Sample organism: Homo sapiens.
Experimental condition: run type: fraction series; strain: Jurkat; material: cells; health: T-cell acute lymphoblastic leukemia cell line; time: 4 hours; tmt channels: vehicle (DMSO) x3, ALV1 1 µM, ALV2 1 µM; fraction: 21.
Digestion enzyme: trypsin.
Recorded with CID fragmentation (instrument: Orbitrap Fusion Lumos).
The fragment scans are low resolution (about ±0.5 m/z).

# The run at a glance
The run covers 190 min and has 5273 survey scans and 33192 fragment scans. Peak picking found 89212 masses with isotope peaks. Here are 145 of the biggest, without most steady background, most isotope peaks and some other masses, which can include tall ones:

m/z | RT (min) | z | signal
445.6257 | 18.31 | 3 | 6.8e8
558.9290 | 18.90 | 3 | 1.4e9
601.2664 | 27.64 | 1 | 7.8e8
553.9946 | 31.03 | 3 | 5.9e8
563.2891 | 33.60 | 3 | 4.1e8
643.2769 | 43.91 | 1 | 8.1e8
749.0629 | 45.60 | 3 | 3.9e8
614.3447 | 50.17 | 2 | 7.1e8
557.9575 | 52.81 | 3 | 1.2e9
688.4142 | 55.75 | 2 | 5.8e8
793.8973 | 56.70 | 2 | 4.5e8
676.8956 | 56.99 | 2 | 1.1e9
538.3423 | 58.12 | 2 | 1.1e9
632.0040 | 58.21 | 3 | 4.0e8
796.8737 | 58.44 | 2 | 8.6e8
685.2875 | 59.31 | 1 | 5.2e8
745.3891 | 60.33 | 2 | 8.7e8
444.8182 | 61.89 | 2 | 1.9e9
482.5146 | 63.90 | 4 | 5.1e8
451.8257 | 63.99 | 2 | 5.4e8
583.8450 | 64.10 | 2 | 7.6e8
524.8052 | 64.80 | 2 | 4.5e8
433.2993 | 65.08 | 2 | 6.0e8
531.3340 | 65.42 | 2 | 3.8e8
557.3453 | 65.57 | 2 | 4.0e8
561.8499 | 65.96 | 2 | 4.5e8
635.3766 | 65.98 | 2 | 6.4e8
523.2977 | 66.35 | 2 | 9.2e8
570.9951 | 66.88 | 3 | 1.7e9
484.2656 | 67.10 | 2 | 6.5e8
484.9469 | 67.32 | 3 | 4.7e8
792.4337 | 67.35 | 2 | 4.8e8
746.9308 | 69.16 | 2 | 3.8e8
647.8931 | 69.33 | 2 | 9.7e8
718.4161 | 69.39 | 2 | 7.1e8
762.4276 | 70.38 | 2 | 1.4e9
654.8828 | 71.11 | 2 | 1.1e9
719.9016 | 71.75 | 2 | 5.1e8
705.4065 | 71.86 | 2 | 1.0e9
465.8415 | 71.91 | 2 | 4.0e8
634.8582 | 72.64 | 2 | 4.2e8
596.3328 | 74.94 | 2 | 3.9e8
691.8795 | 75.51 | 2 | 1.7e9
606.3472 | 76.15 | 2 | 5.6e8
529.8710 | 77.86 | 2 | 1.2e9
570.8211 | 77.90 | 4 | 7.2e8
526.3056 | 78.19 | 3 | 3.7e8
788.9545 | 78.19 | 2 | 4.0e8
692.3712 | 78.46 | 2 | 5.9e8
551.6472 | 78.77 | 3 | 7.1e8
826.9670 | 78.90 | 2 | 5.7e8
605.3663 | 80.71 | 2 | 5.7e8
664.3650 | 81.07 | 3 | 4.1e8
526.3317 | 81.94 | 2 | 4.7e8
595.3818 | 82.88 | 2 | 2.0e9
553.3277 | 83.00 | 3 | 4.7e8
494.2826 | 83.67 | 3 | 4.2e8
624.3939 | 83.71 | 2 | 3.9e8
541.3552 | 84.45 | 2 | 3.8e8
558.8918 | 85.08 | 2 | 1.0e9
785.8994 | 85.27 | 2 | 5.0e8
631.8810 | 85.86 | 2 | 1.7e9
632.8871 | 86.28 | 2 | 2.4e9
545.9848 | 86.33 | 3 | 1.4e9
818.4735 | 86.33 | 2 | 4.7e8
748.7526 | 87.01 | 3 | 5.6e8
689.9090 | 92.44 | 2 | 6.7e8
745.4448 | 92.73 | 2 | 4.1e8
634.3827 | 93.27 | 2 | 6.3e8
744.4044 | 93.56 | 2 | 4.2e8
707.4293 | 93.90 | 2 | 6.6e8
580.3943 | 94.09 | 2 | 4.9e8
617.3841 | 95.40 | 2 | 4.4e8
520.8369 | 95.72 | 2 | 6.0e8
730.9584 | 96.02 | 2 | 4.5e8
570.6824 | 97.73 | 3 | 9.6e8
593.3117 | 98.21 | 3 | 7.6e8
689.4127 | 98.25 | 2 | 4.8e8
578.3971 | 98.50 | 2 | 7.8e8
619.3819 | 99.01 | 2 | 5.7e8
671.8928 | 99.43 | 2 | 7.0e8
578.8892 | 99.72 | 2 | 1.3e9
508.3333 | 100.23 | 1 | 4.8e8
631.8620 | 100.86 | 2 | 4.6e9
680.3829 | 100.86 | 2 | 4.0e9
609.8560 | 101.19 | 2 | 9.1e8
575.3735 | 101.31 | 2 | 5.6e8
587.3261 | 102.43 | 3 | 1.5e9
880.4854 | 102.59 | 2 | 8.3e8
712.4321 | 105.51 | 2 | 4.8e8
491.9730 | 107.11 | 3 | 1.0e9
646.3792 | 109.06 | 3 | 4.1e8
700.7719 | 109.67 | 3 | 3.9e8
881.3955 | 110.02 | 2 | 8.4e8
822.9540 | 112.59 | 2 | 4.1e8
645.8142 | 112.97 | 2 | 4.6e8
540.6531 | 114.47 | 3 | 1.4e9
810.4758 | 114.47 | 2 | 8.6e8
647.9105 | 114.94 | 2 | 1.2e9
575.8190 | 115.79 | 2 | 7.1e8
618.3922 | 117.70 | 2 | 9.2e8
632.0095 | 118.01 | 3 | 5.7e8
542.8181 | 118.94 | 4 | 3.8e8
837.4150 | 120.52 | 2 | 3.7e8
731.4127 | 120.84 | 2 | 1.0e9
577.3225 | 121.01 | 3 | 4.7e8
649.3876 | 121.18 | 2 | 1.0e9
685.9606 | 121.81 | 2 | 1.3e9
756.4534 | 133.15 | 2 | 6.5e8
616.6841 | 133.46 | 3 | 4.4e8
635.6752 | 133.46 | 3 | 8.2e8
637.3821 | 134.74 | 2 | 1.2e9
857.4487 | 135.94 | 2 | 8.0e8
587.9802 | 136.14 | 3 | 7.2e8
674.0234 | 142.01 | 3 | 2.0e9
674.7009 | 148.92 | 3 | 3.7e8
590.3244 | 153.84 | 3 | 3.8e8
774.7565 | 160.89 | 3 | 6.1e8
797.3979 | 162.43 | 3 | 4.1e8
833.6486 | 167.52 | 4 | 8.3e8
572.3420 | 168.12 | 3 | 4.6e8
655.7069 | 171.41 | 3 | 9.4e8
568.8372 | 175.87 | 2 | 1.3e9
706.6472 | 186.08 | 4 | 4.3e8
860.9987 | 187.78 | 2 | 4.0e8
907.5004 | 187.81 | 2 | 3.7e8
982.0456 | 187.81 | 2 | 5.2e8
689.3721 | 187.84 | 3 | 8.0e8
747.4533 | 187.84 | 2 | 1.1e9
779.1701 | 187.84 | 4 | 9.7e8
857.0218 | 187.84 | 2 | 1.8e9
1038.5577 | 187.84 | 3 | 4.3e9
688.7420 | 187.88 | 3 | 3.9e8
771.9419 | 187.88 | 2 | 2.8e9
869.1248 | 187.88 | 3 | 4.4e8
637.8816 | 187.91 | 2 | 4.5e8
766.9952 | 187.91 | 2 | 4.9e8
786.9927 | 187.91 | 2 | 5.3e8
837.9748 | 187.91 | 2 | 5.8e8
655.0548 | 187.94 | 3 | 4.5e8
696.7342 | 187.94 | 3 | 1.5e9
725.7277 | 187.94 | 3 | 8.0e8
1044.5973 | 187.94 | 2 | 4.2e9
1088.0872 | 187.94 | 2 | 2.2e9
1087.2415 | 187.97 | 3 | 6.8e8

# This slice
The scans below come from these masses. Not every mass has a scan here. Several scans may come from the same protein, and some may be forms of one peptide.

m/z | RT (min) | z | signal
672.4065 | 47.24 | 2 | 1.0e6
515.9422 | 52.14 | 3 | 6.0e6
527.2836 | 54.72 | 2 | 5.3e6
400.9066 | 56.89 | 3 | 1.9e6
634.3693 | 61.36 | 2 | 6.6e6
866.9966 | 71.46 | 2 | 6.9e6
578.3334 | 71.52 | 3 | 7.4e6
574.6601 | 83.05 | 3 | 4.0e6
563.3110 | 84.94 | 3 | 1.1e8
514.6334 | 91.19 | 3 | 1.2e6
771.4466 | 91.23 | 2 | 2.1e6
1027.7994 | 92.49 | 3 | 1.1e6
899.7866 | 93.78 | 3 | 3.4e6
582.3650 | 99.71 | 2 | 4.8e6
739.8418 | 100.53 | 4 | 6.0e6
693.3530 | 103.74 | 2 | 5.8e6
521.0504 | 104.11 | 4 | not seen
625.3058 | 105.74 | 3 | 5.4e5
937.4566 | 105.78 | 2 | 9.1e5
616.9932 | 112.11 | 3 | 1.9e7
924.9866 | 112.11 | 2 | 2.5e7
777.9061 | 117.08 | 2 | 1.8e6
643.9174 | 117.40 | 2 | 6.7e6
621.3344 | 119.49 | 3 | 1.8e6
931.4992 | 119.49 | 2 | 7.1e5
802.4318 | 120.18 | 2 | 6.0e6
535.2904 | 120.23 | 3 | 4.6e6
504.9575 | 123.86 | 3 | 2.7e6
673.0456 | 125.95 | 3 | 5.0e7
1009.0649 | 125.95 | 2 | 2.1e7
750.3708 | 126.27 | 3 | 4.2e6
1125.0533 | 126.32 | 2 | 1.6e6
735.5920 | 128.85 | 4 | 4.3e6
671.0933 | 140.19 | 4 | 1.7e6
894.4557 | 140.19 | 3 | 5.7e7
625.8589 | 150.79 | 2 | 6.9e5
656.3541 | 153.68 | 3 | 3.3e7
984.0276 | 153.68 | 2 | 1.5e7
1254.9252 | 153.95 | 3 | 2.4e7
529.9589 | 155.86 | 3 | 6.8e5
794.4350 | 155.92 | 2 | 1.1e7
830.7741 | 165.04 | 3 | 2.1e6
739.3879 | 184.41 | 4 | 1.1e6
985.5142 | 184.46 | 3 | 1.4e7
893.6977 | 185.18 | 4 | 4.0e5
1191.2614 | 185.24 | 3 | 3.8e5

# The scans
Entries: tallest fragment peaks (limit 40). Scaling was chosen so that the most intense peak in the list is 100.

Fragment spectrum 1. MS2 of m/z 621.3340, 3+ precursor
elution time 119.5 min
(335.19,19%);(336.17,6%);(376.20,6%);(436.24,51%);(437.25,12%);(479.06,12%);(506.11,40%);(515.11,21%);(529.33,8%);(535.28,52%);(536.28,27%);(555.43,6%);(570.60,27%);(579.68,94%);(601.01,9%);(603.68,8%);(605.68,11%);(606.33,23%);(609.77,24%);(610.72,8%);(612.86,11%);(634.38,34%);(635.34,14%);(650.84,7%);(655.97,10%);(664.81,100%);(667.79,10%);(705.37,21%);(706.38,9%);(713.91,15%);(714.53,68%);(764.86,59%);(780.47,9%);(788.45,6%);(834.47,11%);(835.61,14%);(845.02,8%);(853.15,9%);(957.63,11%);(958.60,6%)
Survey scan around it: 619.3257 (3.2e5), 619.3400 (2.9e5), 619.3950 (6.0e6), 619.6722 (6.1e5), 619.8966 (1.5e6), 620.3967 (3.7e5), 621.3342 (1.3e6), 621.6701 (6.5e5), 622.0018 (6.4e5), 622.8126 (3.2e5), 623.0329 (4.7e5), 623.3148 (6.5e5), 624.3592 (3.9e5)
Sequence: [+229.1629]-LLVEDGTAEAVVTC[+57.0215]R, probability 99%
Peak labels:
y2 335.19
y3 436.24
y3 iso1 437.25
b8-H2O++ 506.11
b8++ 515.11
y4 535.28
b3 555.43
b9++ 579.68
y5 634.38
y5 iso1 635.34
b11++ 664.81
y6 705.37
y6 iso1 706.38
b12++ 713.91
b13++ 764.86
y7 834.47
b14-H2O++ 835.61
b7 957.63
b7 iso1 958.60

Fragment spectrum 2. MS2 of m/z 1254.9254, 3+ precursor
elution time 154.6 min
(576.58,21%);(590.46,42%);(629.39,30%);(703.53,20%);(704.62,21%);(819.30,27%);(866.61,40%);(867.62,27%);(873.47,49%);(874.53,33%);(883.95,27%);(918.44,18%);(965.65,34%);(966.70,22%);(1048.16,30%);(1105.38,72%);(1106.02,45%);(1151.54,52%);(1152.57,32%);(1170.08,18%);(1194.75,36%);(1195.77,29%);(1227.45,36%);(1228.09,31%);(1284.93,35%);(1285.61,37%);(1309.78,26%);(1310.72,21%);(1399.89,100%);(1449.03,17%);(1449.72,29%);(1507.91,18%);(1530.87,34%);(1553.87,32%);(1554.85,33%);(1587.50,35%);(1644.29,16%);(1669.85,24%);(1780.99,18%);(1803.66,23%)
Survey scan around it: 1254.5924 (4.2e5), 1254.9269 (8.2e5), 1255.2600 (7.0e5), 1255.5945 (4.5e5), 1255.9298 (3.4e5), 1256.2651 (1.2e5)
Sequence: no peptide assigned

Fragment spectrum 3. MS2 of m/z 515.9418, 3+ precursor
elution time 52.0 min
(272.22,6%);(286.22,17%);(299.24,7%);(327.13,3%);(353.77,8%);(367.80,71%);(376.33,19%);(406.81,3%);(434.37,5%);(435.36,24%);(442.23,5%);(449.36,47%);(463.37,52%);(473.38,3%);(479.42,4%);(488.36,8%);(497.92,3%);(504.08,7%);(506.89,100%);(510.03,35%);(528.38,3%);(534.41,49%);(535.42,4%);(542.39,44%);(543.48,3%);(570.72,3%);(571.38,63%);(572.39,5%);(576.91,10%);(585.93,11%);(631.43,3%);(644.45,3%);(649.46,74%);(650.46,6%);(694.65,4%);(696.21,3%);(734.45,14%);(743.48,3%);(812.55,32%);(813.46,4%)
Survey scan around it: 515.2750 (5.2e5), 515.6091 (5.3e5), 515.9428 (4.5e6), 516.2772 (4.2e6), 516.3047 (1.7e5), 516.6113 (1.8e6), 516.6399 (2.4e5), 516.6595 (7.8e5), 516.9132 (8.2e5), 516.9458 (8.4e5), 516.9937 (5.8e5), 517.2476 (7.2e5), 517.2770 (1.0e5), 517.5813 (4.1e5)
Sequence: [+229.1629]-FGHYYDASK[+229.1629], probability 99%
Peak labels:
b3++ 286.22
b4++ 367.80
y1 376.33
y5++ 406.81
b2 434.37
b5++ 449.36
y2 463.37
y6++ 488.36
b6++ 506.89
precursor-H2O+++ 510.03
y3 534.41
y3 iso1 535.42
b7++ 542.39
b3 571.38
b3 iso1 572.39
y4-H2O 631.43
y4 649.46
y4 iso1 650.46
b4 734.45
y5 812.55
y5 iso1 813.46

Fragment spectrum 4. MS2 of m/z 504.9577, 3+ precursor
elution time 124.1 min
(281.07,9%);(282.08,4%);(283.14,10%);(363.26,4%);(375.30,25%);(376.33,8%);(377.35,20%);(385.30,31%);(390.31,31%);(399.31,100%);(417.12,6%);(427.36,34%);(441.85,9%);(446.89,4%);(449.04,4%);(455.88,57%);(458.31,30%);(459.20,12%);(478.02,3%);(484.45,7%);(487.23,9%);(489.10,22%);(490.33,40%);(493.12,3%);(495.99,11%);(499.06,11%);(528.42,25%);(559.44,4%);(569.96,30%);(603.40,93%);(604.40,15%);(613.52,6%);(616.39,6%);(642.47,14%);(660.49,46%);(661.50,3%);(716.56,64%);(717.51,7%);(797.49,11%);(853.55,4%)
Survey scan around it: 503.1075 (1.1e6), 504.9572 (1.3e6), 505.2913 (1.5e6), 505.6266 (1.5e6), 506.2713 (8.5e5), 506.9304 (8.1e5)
Sequence: [+229.1629]-IDTTHLLDSLR, probability 99%
Peak labels:
y3 375.30
y3 iso1 376.33
b5++ 399.31
y7++ 427.36
b6-H2O++ 446.89
b6++ 455.88
b2 458.31
b2 iso1 459.20
y8++ 478.02
y4 490.33
precursor-H2O+++ 499.06
y9++ 528.42
b3 559.44
b8++ 569.96
y5 603.40
y5 iso1 604.40
b9++ 613.52
b4-H2O 642.47
b4 660.49
b4 iso1 661.50
y6 716.56
y6 iso1 717.51
b5 797.49
y7 853.55

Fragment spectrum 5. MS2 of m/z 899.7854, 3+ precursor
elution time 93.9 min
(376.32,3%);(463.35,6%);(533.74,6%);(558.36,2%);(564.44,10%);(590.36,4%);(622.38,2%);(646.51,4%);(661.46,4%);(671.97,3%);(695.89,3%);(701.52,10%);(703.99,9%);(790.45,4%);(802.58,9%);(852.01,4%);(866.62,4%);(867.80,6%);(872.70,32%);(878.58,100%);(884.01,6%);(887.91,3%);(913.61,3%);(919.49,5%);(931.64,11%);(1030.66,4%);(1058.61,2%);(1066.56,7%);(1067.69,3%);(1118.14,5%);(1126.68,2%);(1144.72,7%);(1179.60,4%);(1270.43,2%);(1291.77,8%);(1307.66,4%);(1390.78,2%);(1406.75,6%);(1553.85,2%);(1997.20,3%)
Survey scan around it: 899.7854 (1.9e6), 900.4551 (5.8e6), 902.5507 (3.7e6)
Sequence: [+229.1629]-SESQEEM[+15.9949]LQVFNVETHTSK[+229.1629], probability 99%
Peak labels:
y1 376.32
y2 463.35
y3 564.44
b8++ 590.36
y9++ 646.51
b4 661.46
y10++ 695.89
y4 701.52
b10++ 703.99
b5 790.45
y5 802.58
b13++ 884.01
y6-H2O 913.61
b6 919.49
y6 931.64
y7 1030.66
b16-H2O++ 1058.61
b7 1066.56
y8 1144.72
b8 1179.60
y9 1291.77
b9 1307.66
y10 1390.78
b10 1406.75
b11 1553.85
b15 1997.20

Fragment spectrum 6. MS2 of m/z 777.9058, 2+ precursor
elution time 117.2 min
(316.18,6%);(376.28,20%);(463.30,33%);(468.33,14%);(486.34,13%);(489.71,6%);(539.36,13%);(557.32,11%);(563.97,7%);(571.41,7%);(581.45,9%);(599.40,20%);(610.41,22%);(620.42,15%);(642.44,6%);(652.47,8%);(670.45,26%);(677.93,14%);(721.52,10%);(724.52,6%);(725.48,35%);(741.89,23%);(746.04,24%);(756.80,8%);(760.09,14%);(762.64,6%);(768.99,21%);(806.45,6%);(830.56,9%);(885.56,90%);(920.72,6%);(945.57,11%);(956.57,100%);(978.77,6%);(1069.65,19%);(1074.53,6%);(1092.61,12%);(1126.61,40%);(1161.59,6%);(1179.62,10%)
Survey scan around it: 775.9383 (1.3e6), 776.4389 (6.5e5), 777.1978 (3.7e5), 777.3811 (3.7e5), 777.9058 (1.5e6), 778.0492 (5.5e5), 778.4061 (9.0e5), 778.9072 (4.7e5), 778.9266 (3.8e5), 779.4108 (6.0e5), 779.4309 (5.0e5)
Sequence: ISDLGLAC[+57.0215]DFSK[+229.1629], probability 99%
Peak labels:
b3 316.18
y1 376.28
y2 463.30
b5-H2O 468.33
b5 486.34
y8++ 563.97
a6 571.41
b6-H2O 581.45
b6 599.40
y3 610.41
y9++ 620.42
a7 642.44
b7-H2O 652.47
b7 670.45
y10++ 677.93
y11++ 721.52
y4 725.48
precursor-H2O++ 768.99
b8 830.56
y5 885.56
b9 945.57
y6 956.57
y7 1069.65
b10-H2O 1074.53
b10 1092.61
y8 1126.61
b11-H2O 1161.59
b11 1179.62

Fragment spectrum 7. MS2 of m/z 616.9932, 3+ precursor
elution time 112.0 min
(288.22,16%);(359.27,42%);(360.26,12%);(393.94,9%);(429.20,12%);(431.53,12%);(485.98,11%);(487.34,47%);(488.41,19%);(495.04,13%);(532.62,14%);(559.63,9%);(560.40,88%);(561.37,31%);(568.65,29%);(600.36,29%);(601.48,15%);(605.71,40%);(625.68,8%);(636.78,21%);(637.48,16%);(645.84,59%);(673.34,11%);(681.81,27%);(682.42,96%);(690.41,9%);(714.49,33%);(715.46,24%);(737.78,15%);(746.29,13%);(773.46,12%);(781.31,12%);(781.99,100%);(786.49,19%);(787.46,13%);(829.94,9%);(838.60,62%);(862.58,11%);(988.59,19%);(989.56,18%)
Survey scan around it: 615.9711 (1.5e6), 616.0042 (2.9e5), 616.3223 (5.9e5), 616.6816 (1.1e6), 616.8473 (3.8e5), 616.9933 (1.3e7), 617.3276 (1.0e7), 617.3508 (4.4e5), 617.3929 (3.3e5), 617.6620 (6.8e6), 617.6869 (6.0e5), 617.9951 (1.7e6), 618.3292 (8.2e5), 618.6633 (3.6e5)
Sequence: [+229.1629]-QTTPESDFNLQALR, probability 99%
Peak labels:
y2 288.22
y3 359.27
y3 iso1 360.26
b5++ 393.94
y7++ 431.53
b7-H2O++ 485.98
y4 487.34
y4 iso1 488.41
b7++ 495.04
y9++ 532.62
b3 560.40
b3 iso1 561.37
b8++ 568.65
y5 600.36
y5 iso1 601.48
b9++ 625.68
b10++ 681.81
y6 714.49
y13++ or b11++ 746.29
b12++ 781.31
b5 786.49
b7 988.59

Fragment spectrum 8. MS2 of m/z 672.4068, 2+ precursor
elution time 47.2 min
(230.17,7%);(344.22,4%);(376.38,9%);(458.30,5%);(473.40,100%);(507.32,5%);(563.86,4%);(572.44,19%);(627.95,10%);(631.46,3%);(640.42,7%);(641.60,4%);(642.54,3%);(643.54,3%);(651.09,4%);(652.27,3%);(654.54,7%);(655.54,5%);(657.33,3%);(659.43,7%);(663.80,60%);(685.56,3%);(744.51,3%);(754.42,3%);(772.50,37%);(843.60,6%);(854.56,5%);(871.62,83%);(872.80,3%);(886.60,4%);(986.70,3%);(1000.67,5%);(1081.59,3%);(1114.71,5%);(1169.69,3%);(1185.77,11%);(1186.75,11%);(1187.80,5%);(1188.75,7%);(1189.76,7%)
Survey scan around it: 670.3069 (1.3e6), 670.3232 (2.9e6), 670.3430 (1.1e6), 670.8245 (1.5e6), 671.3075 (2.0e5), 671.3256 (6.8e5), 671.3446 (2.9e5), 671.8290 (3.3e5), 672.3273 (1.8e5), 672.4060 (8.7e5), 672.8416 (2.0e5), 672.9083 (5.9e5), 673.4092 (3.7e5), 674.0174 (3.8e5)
Sequence: [+229.1629]-NNNSLVPK[+229.1629], probability 99%
Peak labels:
b1 344.22
y1 376.38
b2 458.30
y2 473.40
y3 or b3 572.44
a4 631.46
b4 659.43
precursor-H2O++ 663.80
y4 685.56
a5 744.51
b5-H2O 754.42
y5 or b5 772.50
a6 843.60
b6-NH3 854.56
b6 871.62
b6 iso1 872.80
y6 886.60
y7 1000.67

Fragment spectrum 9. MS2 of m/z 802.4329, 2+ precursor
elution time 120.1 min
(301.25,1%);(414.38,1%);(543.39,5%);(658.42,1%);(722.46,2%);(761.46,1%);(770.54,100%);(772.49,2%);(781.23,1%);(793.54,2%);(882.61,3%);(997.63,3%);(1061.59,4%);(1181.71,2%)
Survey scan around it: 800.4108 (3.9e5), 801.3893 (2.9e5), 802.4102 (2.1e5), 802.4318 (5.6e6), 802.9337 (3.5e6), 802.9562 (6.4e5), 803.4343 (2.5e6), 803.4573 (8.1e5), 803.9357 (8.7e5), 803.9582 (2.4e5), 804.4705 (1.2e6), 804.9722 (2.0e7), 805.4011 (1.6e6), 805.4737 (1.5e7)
Sequence: [+229.1629]-ALEPLEGLETM[+15.9949]R, probability 90%
Peak labels:
b1 301.25
b2 414.38
b3 543.39
b6 882.61
y9 1061.59
b9 1181.71

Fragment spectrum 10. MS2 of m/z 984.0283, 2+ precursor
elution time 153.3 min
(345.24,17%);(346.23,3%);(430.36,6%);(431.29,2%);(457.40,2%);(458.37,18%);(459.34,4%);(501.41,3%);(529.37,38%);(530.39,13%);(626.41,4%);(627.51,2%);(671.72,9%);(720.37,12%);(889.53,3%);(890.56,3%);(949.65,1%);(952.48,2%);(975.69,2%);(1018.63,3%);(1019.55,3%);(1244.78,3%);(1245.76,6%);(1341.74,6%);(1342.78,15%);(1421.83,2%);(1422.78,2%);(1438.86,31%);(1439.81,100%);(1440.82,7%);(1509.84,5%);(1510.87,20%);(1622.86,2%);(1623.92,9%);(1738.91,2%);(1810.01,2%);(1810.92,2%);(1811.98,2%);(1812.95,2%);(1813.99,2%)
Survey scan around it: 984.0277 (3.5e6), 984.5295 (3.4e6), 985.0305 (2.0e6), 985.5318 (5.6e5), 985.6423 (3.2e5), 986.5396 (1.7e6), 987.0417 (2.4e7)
Sequence: [+229.1629]-DIAPPPEEC[+57.0215]LQLLSR, probability 99%
Peak labels:
b1 345.24
a2 430.36
b2 458.37
b2 iso1 459.34
a3 501.41
b3 529.37
b3 iso1 530.39
b4 626.41
b4 iso1 627.51
y11++ 671.72
y12++ 720.37
y7 889.53
b7 949.65
y8 1018.63
y10 1244.78
y11 1341.74
y12-NH3 1421.83
y12-NH3 iso1 1422.78
y12 1438.86
y13 1509.84

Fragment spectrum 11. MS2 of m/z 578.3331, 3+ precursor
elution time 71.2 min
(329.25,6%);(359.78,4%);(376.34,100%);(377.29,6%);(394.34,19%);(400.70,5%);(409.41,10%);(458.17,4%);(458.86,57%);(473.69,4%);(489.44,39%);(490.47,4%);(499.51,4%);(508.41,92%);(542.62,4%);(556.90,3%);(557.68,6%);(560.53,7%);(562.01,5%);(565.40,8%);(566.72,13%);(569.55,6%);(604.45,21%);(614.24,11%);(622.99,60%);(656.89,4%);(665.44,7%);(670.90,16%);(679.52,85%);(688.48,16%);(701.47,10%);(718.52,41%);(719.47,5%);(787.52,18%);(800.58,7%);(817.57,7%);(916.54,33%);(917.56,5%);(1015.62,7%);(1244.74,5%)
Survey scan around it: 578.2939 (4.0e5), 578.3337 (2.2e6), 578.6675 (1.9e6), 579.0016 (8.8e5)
Sequence: [+229.1629]-VSGSQVEVNDIK[+229.1629], probability 99%
Peak labels:
b1 329.25
y4++ 359.78
y1 376.34
y1 iso1 377.29
b6++ 394.34
y5++ 409.41
b7++ 458.86
y2 489.44
y2 iso1 490.47
b8-H2O++ 499.51
b8++ 508.41
b4 560.53
b9++ 565.40
y3 604.45
b10-H2O++ or b10-NH3++ 614.24
b10++ 622.99
b11++ 679.52
b5 688.48
y4-NH3 701.47
y4 718.52
y4 iso1 719.47
b6 787.52
y5-NH3 800.58
y5 817.57
b7 916.54
b7 iso1 917.56
b8 1015.62
b10 1244.74

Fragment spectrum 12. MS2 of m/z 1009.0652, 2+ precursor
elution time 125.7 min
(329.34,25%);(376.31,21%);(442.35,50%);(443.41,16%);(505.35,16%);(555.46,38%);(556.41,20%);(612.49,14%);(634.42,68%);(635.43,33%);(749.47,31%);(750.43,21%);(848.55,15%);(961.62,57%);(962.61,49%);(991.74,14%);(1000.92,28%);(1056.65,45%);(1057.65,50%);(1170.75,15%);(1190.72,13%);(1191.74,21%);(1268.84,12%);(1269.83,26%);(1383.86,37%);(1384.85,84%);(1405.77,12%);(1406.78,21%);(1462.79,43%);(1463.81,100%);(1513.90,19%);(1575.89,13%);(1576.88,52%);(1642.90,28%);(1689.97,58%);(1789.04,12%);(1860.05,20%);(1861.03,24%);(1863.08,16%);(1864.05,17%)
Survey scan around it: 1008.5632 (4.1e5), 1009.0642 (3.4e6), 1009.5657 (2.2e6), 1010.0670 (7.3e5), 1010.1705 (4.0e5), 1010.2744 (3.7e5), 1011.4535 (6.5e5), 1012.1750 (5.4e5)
Sequence: [+229.1629]-VLIGSQNDLVDEEK[+229.1629], probability 99%
Peak labels:
b1 329.34
y1 376.31
b2 442.35
b2 iso1 443.41
y2 505.35
b3 555.46
b4 612.49
y3 634.42
y3 iso1 635.43
y4 749.47
y5 848.55
y6 961.62
precursor-NH3++ 1000.92
b8 1056.65
y8 1190.72
b10 1268.84
b11 1383.86
y10 1405.77
y11 1462.79
y12 1575.89

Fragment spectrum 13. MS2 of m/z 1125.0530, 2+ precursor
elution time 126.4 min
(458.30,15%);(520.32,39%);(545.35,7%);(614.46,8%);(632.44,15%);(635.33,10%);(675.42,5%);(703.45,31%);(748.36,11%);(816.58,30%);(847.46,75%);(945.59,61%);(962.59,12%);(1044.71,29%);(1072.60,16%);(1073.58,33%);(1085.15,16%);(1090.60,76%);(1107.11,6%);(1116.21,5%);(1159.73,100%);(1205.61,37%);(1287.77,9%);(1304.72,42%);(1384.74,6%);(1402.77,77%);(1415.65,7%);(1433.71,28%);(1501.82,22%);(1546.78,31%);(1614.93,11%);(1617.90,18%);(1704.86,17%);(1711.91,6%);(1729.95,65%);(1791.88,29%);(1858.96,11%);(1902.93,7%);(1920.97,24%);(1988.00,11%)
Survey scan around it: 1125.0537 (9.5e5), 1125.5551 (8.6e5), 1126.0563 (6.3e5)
Sequence: [+229.1629]-VESSALEVDQDVLDEESR, probability 99%
Peak labels:
b2 458.30
y4 520.32
b3 545.35
b4-H2O 614.46
b4 632.44
y5 635.33
a5 675.42
b5 703.45
y6 748.36
b6 816.58
y7 847.46
b7 945.59
y8 962.59
b8 1044.71
y9-H2O 1072.60
y9-NH3 1073.58
y9 1090.60
precursor-H2O++ 1116.21
b9 1159.73
y10 1205.61
b10 1287.77
y11 1304.72
b11-H2O 1384.74
b11 1402.77
y12-H2O 1415.65
y12 1433.71
b12 1501.82
y13 1546.78
b13 1614.93
y14 1617.90
y15 1704.86
b14-H2O 1711.91
b14 1729.95
y16 1791.88
b15 1858.96
y17-H2O 1902.93
y17 1920.97
b16 1988.00

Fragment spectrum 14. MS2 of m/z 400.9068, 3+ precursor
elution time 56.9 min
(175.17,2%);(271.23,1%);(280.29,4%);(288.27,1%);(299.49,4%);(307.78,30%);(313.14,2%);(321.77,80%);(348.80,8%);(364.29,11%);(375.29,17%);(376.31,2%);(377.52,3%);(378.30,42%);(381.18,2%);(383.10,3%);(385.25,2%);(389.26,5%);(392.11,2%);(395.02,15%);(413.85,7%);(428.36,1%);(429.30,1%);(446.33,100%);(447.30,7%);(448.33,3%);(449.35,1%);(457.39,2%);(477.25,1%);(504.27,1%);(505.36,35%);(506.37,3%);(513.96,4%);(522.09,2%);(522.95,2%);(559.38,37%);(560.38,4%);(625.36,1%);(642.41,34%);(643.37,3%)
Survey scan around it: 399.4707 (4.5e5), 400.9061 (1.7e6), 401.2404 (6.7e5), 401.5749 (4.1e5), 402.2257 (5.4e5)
Sequence: [+229.1629]-FQHLASLR, probability 99%
Peak labels:
y1 175.17
y5++ 280.29
b3++ 321.77
y6++ 348.80
y3 375.29
y3 iso1 376.31
b4++ 378.30
precursor-H2O+++ 395.02
b5++ 413.85
y4 446.33
y4 iso1 447.30
b2 505.36
b2 iso1 506.37
b7++ 513.96
y5 559.38
y5 iso1 560.38
b3 642.41
b3 iso1 643.37

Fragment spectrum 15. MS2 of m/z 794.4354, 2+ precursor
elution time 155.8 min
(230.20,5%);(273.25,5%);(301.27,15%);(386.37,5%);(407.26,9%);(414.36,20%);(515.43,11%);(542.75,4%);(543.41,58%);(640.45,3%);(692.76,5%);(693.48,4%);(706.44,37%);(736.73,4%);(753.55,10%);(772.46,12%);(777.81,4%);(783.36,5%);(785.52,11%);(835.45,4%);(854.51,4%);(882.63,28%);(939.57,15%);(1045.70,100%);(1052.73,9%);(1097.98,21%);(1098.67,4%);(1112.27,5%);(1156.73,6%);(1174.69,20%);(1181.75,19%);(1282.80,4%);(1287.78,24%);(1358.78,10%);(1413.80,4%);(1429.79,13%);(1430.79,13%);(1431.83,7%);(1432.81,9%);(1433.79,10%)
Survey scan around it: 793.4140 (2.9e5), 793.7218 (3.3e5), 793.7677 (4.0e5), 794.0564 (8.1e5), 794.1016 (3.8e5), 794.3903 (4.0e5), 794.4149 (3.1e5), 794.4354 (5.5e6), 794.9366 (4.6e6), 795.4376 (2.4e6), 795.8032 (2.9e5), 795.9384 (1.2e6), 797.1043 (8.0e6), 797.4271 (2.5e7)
Relative to scan 9, the neutral mass is about 16.00 Da lighter. Shared peaks include scan 9's b1, b2, b3, b6 and b9. Shifted by that mass: scan 9's y9 to 1045.70.
Sequence: [+229.1629]-ALEPLEGLETMR, probability 99%
Peak labels:
a1 273.25
b1 301.27
a2 386.37
y3 407.26
b2 414.36
a3 515.43
b3 543.41
b4 640.45
y6 706.44
b5 753.55
precursor-H2O++ 785.52
y7 835.45
a6 854.51
b6 882.63
b7 939.57
y9 1045.70
b8 1052.73
y10-H2O 1156.73
y10 1174.69
b9 1181.75
b10 1282.80
y11 1287.78
b11 1413.80

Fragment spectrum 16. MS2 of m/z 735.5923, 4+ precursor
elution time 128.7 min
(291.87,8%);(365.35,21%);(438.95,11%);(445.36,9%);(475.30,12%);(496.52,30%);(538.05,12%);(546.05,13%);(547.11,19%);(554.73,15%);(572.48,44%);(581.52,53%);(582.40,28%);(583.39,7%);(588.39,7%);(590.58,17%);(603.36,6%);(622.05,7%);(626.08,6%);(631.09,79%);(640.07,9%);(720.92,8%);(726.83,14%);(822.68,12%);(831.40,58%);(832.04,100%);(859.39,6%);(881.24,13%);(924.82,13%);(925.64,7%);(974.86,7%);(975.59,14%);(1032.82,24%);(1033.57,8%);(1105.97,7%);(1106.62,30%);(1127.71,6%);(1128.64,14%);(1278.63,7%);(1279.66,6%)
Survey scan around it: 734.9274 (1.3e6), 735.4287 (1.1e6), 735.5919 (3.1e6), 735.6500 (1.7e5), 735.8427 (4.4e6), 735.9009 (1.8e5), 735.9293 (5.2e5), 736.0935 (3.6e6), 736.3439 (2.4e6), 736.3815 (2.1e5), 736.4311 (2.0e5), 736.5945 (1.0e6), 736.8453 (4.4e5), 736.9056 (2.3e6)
Sequence: [+229.1629]-SQHFFDTSVPLMDDGDDNTLYHR, probability 99%
Peak labels:
b3++ 291.87
b4++ 365.35
b5++ 438.95
b2 445.36
y3 475.30
b6++ 496.52
y9++ 546.05
b7++ 547.11
y14+++ 554.73
y4 588.39
b8++ 590.58
y10++ 603.36
b9-H2O++ 631.09
b9++ 640.07
y14++ 831.40
y15++ 881.24
y16++ 924.82
y17++ 974.86
y18++ 1032.82
y19++ 1105.97
b9 1278.63
b9 iso1 1279.66

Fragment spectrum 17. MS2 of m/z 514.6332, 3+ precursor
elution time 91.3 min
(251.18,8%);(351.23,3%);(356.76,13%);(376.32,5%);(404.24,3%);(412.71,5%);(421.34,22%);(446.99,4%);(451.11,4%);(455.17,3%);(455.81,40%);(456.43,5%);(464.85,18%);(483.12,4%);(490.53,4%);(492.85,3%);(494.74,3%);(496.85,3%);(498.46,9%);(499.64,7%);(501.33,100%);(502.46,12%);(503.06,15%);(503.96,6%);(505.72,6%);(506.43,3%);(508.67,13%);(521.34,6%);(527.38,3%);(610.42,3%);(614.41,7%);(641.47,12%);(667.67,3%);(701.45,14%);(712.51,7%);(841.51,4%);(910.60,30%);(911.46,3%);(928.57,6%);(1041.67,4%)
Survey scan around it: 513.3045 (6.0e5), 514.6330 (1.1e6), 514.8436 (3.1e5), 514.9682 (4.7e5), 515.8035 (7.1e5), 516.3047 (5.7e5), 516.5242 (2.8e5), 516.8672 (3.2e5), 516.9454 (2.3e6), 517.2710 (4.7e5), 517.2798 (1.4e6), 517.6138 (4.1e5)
Sequence: [+229.1629]-ALLNAESLPTQR, probability 99%
Peak labels:
y4++ 251.18
y6++ 351.23
b5++ 356.76
y3 404.24
b6++ 421.34
b7-H2O++ 455.81
b7++ 464.85
y4 501.33
y4 iso1 502.46
b8++ 521.34
b3 527.38
y5 614.41
b4 641.47
y6 701.45
b5 712.51
b6 841.51
b7-H2O 910.60
b7-H2O iso1 911.46
b7 928.57
b8 1041.67

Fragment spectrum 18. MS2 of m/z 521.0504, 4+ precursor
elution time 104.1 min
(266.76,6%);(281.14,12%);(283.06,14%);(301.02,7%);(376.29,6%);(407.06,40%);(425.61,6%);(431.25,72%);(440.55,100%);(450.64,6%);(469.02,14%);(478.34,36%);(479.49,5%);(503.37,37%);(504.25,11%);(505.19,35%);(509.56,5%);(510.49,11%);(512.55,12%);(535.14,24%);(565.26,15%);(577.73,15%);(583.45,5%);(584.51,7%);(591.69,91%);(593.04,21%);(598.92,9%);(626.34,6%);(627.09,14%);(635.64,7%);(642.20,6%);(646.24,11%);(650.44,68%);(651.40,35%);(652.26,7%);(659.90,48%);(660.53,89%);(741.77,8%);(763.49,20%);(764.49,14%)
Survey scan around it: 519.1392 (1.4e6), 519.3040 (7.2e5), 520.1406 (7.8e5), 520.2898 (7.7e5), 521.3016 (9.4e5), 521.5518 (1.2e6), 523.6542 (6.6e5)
Sequence: [+229.1629]-TLRPDQQLHIFNTLR, probability 99%
Peak labels:
b5++ 407.06
b9+++ 440.55
b10+++ 478.34
y4 503.37
y4 iso1 504.25
b7++ 535.14
b12+++ 565.26
b3-NH3 583.45
y14+++ 584.51
b8++ 591.69
b13+++ 598.92
y10++ 635.64
y5 650.44
y5 iso1 651.40
b9++ 659.90
y12++ 741.77
y6 763.49

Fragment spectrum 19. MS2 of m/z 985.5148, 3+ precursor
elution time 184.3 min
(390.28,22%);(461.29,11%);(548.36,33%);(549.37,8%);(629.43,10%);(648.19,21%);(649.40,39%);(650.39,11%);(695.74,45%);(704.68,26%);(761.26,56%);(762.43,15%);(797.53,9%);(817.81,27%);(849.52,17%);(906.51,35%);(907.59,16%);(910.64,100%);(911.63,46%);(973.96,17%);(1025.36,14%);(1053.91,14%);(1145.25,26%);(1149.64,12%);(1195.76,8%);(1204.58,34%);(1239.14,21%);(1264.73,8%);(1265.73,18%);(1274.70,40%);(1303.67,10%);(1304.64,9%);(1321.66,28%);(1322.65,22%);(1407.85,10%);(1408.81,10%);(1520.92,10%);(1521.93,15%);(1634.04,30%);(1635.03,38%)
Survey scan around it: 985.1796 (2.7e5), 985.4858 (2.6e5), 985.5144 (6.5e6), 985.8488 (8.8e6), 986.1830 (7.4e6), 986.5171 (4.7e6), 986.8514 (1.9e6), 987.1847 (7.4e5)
Sequence: [+229.1629]-VGQDPALPADTLLLGDGDAGSLTSASQR, probability 99%
Peak labels:
y3 390.28
y4 461.29
y5 548.36
y5 iso1 549.37
b4 629.43
y6 649.40
y6 iso1 650.39
b12++ 704.68
b13++ 761.26
b6 797.53
b14++ 817.81
y8 849.52
y9 906.51
y9 iso1 907.59
b7 910.64
b7 iso1 911.63
b19++ 1025.36
b20++ 1053.91
y12 1149.64
b23++ 1204.58
y13 1264.73
y14-H2O 1303.67
y14-H2O iso1 1304.64
y14 1321.66
y14 iso1 1322.65
b12 1407.85
b12 iso1 1408.81
b13 1520.92
b14 1634.04
b14 iso1 1635.03

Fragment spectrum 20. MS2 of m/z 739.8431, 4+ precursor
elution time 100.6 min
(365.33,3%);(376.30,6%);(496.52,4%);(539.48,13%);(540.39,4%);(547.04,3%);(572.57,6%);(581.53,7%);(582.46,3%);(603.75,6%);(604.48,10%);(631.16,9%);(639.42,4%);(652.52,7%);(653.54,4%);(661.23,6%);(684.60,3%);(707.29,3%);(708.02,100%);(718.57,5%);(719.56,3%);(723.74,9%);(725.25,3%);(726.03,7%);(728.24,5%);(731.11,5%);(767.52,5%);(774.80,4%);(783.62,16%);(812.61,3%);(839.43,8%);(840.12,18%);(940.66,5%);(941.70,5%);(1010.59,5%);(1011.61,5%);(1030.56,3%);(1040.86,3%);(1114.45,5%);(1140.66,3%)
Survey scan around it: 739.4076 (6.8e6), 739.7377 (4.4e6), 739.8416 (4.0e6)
Sequence: unassigned

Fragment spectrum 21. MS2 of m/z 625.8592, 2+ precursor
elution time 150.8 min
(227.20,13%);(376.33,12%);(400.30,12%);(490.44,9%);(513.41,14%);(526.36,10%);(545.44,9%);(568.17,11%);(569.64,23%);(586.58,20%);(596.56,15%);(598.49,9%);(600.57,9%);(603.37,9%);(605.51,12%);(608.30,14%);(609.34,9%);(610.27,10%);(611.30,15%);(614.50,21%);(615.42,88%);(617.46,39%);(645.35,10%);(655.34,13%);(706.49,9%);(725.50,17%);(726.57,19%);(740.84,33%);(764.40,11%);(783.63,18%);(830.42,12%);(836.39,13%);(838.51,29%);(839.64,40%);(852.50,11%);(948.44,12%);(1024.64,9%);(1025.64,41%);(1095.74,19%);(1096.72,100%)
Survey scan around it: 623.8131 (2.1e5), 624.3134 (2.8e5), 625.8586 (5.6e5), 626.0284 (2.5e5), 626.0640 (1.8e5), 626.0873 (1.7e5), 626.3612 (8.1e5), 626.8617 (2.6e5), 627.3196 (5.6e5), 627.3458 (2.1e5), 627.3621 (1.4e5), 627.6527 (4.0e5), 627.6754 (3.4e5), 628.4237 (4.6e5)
Sequence: [+229.1629]-GIPVELWAH, probability 99%
Peak labels:
y2 227.20
b2 400.30
y4 526.36
b4 596.56
y5 655.34
b5 725.50
b6 838.51
b7 1024.64
b8 1095.74

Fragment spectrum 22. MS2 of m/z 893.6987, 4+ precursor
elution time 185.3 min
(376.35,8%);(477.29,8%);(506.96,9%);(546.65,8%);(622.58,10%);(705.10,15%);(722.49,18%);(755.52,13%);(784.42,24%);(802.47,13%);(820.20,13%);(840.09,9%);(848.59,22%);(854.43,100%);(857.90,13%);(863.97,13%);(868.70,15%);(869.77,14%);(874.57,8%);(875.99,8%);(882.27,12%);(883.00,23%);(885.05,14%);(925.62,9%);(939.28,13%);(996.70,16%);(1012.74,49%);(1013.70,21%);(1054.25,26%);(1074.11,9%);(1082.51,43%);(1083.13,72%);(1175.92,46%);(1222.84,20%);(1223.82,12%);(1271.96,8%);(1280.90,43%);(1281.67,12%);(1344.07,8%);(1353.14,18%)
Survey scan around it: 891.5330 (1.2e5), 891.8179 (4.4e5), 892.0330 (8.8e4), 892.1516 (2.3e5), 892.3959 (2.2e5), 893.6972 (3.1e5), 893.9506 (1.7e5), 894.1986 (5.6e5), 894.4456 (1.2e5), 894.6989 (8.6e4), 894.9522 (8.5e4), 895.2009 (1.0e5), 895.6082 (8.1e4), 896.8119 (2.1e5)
Sequence: [+229.1629]-IGIQNLGSPLWGDDIC[+57.0215]C[+57.0215]AENGGNSHSLTK[+229.1629], probability 99%
Peak labels:
y1 376.35
y2 477.29
b8++ 506.96
y10++ 622.58
y12++ or y18+++ 722.49
b5 755.52
y19+++ 784.42
y13++ 802.47
b14++ 848.59
y21+++ 854.43
b6 868.70
b7 925.62
y15++ 939.28
y16++ 996.70
b8 1012.74
b8 iso1 1013.70
y17++ 1054.25
y18++ 1082.51
y19++ 1175.92
b10 1222.84
b10 iso1 1223.82
y21-H2O++ 1271.96
y21++ 1280.90

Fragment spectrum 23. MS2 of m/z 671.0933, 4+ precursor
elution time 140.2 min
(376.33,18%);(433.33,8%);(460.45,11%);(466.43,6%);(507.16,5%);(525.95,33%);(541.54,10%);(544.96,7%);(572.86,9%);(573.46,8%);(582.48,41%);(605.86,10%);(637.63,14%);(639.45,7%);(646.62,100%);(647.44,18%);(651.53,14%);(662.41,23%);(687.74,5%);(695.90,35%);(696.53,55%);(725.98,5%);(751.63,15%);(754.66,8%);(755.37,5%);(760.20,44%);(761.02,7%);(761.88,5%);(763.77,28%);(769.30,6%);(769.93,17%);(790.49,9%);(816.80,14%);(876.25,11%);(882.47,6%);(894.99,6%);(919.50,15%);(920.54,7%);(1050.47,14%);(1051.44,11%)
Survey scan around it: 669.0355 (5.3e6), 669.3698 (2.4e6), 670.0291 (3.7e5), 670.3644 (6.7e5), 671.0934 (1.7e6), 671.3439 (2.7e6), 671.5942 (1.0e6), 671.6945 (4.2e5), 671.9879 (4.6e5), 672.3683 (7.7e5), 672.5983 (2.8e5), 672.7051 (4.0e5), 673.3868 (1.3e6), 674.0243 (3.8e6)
Compared with scan 5, the neutral mass is about 15.99 Da lighter. The peaks in common include scan 5's b5, b6 and y1. Shifted by that mass, divided by the ion's charge: that scan's b7 to 1050.47, b13++ to 876.25.
Sequence: [+229.1629]-SESQEEMLQVFNVETHTSK[+229.1629], probability 99%
Peak labels:
y1 376.33
b6++ 460.45
y6++ 466.43
b7++ 525.95
y12+++ 544.96
y8++ 572.86
b8++ or y13-H2O+++ 582.48
b9-H2O++ or y9-H2O++ 637.63
y9++ or b9++ 646.62
y10++ or b10++ 695.90
y11++ 760.20
b11++ 769.30
b5 790.49
y12++ 816.80
b13++ 876.25
b6 919.50
b6 iso1 920.54
b7 1050.47
b7 iso1 1051.44

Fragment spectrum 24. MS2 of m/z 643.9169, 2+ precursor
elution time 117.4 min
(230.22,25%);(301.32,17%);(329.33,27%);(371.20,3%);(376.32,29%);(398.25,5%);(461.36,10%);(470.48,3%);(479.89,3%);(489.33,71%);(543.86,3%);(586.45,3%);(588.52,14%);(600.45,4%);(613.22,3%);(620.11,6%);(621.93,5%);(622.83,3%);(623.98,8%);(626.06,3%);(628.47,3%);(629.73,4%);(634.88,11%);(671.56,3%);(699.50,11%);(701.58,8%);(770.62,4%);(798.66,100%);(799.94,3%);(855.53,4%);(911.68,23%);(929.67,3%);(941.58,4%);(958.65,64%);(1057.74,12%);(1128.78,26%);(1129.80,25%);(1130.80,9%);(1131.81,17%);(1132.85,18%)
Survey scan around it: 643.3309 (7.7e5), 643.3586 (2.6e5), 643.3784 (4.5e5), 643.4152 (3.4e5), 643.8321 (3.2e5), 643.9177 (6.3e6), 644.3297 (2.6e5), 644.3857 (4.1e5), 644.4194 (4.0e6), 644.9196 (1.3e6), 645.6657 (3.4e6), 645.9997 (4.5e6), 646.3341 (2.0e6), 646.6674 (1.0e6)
Sequence: [+229.1629]-VC[+57.0215]PLVIK[+229.1629], probability 99%
Peak labels:
a1 301.32
b1 329.33
y1 376.32
a2 461.36
y6++ 479.89
b2 489.33
b3 586.45
y3 588.52
precursor-H2O++ 634.88
a4 671.56
b4 699.50
y4 701.58
a5 770.62
y5 798.66
b6 911.68
y6-NH3 941.58
y6 958.65

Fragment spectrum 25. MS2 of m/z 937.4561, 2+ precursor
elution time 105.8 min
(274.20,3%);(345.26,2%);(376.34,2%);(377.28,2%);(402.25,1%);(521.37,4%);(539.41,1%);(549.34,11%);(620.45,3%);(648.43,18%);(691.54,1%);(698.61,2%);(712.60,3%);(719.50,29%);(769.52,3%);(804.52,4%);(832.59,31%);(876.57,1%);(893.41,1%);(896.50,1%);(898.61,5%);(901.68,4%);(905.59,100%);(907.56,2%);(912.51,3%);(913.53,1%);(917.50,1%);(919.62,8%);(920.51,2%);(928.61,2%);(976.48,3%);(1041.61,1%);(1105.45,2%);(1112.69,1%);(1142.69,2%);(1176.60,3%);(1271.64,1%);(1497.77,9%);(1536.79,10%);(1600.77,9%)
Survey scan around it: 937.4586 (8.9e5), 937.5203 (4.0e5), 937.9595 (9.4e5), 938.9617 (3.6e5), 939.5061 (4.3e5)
Sequence: [+229.1629]-M[+15.9949]PEEEDEAPVLDVR, probability 90%
Peak labels:
y2 274.20
b1 377.28
y7 769.52
y8 898.61
precursor-H2O++ 928.61
b6 976.48
b7 1105.45
b8 1176.60
y13 1497.77
b12 1600.77

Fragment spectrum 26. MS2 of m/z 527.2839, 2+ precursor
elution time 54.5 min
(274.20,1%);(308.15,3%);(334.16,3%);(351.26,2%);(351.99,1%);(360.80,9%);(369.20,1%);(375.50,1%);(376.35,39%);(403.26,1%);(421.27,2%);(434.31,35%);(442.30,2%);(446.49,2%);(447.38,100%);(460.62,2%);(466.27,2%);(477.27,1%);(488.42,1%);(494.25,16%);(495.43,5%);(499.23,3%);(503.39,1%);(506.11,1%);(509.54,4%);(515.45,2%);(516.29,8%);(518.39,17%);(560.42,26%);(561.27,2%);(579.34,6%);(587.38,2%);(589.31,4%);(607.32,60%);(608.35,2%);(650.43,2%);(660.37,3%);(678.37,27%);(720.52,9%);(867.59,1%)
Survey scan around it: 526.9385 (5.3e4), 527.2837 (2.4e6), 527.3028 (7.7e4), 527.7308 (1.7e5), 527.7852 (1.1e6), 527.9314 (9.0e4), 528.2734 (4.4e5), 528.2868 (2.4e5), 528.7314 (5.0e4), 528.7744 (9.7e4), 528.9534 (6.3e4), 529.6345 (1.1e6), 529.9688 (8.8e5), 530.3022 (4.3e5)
Sequence: GEFC[+57.0215]IAK[+229.1629], probability 99%
Peak labels:
b3 334.16
y4++ 360.80
y1 376.35
y5++ 434.31
y2 447.38
a4 466.27
b4 494.25
b4 iso1 495.43
precursor-H2O++ 518.39
y3 560.42
y3 iso1 561.27
a5 579.34
b5-H2O 589.31
b5 607.32
b5 iso1 608.35
b6-H2O 660.37
b6 678.37
y4 720.52

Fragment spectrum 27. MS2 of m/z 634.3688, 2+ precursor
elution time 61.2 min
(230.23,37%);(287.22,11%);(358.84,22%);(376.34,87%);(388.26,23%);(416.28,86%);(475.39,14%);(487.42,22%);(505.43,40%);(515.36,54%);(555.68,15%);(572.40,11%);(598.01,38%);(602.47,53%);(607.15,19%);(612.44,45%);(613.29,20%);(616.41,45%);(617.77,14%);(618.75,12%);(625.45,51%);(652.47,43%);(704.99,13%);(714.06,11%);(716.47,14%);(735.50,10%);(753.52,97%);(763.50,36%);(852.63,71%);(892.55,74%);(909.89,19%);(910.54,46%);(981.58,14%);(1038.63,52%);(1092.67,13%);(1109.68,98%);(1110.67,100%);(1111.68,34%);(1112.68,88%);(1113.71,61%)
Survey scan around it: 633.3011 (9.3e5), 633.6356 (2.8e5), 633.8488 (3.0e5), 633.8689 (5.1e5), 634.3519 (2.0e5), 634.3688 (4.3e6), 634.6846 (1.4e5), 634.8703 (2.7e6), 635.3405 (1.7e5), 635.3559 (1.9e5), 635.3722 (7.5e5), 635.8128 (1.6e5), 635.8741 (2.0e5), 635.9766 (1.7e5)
Sequence: [+229.1629]-GEVTFEK[+229.1629], probability 99%
Peak labels:
b1 287.22
y1 376.34
a2 388.26
b2 416.28
a3 or y2-H2O 487.42
y2 505.43
b3 515.36
b4 616.41
precursor-H2O++ 625.45
y3 652.47
y4-H2O or a5 735.50
y4 753.52
b5 763.50
y5 852.63
b6 892.55
y6 981.58

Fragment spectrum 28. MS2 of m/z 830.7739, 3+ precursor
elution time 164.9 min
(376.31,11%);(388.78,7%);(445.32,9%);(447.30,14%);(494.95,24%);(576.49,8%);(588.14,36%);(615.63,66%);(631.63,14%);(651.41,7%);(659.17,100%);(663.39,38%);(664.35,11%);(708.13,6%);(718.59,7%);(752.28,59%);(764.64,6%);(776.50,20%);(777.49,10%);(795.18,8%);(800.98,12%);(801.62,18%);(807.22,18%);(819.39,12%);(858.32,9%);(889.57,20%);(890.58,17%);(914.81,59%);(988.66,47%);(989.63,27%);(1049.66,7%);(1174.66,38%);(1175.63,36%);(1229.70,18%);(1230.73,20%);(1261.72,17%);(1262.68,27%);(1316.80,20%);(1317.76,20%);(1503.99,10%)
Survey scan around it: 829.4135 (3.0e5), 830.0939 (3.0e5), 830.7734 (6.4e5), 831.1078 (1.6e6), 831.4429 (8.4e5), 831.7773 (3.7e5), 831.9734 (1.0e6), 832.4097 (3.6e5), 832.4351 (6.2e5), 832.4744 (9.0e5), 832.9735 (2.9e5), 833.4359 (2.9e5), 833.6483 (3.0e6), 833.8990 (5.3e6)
Sequence: [+229.1629]-DNLGM[+15.9949]LVWSPNQNLSEAK[+229.1629], probability 99%
Peak labels:
y1 376.31
b6++ 445.32
y2 447.30
b7++ 494.95
y3 576.49
b8++ 588.14
y9++ 615.63
b9++ 631.63
y10++ 659.17
y4 663.39
y4 iso1 664.35
y11++ 752.28
y5 776.50
y5 iso1 777.49
b12++ 800.98
y12++ 801.62
y13++ or b13++ 858.32
b6 889.57
y6 890.58
b14++ 914.81
b7 988.66
b7 iso1 989.63
b8 1174.66
y9 1229.70
b9 1261.72
y10 1316.80
y10 iso1 1317.76

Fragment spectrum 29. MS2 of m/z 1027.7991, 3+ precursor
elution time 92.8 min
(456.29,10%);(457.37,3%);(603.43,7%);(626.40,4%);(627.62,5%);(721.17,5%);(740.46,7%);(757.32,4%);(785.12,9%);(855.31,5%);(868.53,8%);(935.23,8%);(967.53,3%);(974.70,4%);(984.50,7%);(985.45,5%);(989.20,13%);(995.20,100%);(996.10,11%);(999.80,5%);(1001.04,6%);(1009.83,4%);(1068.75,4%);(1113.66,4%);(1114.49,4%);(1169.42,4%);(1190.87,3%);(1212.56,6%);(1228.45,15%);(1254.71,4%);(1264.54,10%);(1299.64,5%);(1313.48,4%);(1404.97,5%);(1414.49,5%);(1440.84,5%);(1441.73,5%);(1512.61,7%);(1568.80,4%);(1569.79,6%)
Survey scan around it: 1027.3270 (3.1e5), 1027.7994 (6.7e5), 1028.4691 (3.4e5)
Sequence: unknown

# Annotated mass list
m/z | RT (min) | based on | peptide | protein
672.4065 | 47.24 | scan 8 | [+229.1629]-NNNSLVPK[+229.1629] | ITK
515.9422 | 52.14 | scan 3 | [+229.1629]-FGHYYDASK[+229.1629] | ELP4
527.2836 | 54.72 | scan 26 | GEFC[+57.0215]IAK[+229.1629] | SND1
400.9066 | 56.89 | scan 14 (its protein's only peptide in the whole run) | [+229.1629]-FQHLASLR | LRRC14 (rests on one peptide)
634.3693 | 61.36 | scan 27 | [+229.1629]-GEVTFEK[+229.1629] | GRK2
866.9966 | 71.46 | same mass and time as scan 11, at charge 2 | [+229.1629]-VSGSQVEVNDIK[+229.1629] | SRGAP1 (or a close relative)
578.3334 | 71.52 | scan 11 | [+229.1629]-VSGSQVEVNDIK[+229.1629] | SRGAP1 (or a close relative)
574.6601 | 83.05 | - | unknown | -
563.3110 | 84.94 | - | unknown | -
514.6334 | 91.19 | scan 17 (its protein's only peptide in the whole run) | [+229.1629]-ALLNAESLPTQR | EXD2 (rests on one peptide)
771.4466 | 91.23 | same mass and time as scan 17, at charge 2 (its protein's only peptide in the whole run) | [+229.1629]-ALLNAESLPTQR | EXD2 (rests on one peptide)
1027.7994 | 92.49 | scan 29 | unknown | -
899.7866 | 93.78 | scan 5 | [+229.1629]-SESQEEM[+15.9949]LQVFNVETHTSK[+229.1629] | HEATR1
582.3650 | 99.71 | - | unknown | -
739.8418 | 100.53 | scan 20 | unknown | -
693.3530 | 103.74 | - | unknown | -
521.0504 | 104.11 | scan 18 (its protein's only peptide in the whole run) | [+229.1629]-TLRPDQQLHIFNTLR | CDS2 (rests on one peptide)
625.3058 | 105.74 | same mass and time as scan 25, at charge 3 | [+229.1629]-M[+15.9949]PEEEDEAPVLDVR | RCOR1
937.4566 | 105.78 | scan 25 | [+229.1629]-M[+15.9949]PEEEDEAPVLDVR | RCOR1
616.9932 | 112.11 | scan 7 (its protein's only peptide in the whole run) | [+229.1629]-QTTPESDFNLQALR | HAUS6 (rests on one peptide)
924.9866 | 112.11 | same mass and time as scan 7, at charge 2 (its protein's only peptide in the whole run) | [+229.1629]-QTTPESDFNLQALR | HAUS6 (rests on one peptide)
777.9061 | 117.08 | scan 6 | ISDLGLAC[+57.0215]DFSK[+229.1629] | GRK2 (or a close relative)
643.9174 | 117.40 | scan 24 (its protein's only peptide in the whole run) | [+229.1629]-VC[+57.0215]PLVIK[+229.1629] | MON2 (rests on one peptide)
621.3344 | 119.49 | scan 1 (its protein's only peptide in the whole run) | [+229.1629]-LLVEDGTAEAVVTC[+57.0215]R | CTC1 (rests on one peptide)
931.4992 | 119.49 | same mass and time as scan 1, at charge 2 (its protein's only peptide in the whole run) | [+229.1629]-LLVEDGTAEAVVTC[+57.0215]R | CTC1 (rests on one peptide)
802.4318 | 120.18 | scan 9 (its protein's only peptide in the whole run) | [+229.1629]-ALEPLEGLETM[+15.9949]R | MPG (rests on one peptide)
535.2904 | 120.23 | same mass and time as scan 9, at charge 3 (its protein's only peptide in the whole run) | [+229.1629]-ALEPLEGLETM[+15.9949]R | MPG (rests on one peptide)
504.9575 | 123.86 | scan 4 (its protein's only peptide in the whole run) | [+229.1629]-IDTTHLLDSLR | DPH1 (rests on one peptide)
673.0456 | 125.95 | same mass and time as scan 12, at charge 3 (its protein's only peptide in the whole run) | [+229.1629]-VLIGSQNDLVDEEK[+229.1629] | THEMIS (rests on one peptide)
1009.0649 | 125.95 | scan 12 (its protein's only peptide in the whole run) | [+229.1629]-VLIGSQNDLVDEEK[+229.1629] | THEMIS (rests on one peptide)
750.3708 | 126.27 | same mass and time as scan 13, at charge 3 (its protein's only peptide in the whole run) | [+229.1629]-VESSALEVDQDVLDEESR | SNX16 (rests on one peptide)
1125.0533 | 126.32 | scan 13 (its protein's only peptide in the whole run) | [+229.1629]-VESSALEVDQDVLDEESR | SNX16 (rests on one peptide)
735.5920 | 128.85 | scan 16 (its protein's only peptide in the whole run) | [+229.1629]-SQHFFDTSVPLMDDGDDNTLYHR | STX16 (rests on one peptide)
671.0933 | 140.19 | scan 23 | [+229.1629]-SESQEEMLQVFNVETHTSK[+229.1629] | HEATR1
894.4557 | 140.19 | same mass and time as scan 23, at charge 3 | [+229.1629]-SESQEEMLQVFNVETHTSK[+229.1629] | HEATR1
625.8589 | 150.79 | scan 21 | [+229.1629]-GIPVELWAH | HEATR1
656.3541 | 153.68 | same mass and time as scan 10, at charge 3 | [+229.1629]-DIAPPPEEC[+57.0215]LQLLSR | NUP88
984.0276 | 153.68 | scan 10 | [+229.1629]-DIAPPPEEC[+57.0215]LQLLSR | NUP88
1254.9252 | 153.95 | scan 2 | unknown | -
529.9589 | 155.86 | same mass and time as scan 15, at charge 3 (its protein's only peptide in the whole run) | [+229.1629]-ALEPLEGLETMR | MPG (rests on one peptide)
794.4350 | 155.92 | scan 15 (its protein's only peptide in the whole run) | [+229.1629]-ALEPLEGLETMR | MPG (rests on one peptide)
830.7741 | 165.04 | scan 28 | [+229.1629]-DNLGM[+15.9949]LVWSPNQNLSEAK[+229.1629] | RCOR1
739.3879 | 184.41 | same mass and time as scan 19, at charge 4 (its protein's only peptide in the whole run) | [+229.1629]-VGQDPALPADTLLLGDGDAGSLTSASQR | CHTF18 (rests on one peptide)
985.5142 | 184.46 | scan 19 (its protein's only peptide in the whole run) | [+229.1629]-VGQDPALPADTLLLGDGDAGSLTSASQR | CHTF18 (rests on one peptide)
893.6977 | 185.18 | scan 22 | [+229.1629]-IGIQNLGSPLWGDDIC[+57.0215]C[+57.0215]AENGGNSHSLTK[+229.1629] | ELP4
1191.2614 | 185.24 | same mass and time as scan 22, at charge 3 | [+229.1629]-IGIQNLGSPLWGDDIC[+57.0215]C[+57.0215]AENGGNSHSLTK[+229.1629] | ELP4

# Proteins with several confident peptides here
- Scans 3 and 22: 2 peptides of Elongator complex protein 4 (ELP4, Q96EB1). These scans cover residues 180-188 and 255-283 of its 424 residues.
- Scans 5, 21 and 23: 2 peptides of HEAT repeat-containing protein 1 (HEATR1, Q9H583). These scans cover residues 762-770 and 1490-1508 of its 2144 residues.
- Scans 6 and 27: 2 peptides of Beta-adrenergic receptor kinase 1 (GRK2, P25098). These scans cover residues 51-57 and 333-344 of its 689 residues. 1 of the peptides could also come from a close relative.
- Scans 25 and 28: 2 peptides of REST corepressor 1 (RCOR1, Q9UKL0). These scans cover residues 131-148 and 467-480 of its 485 residues.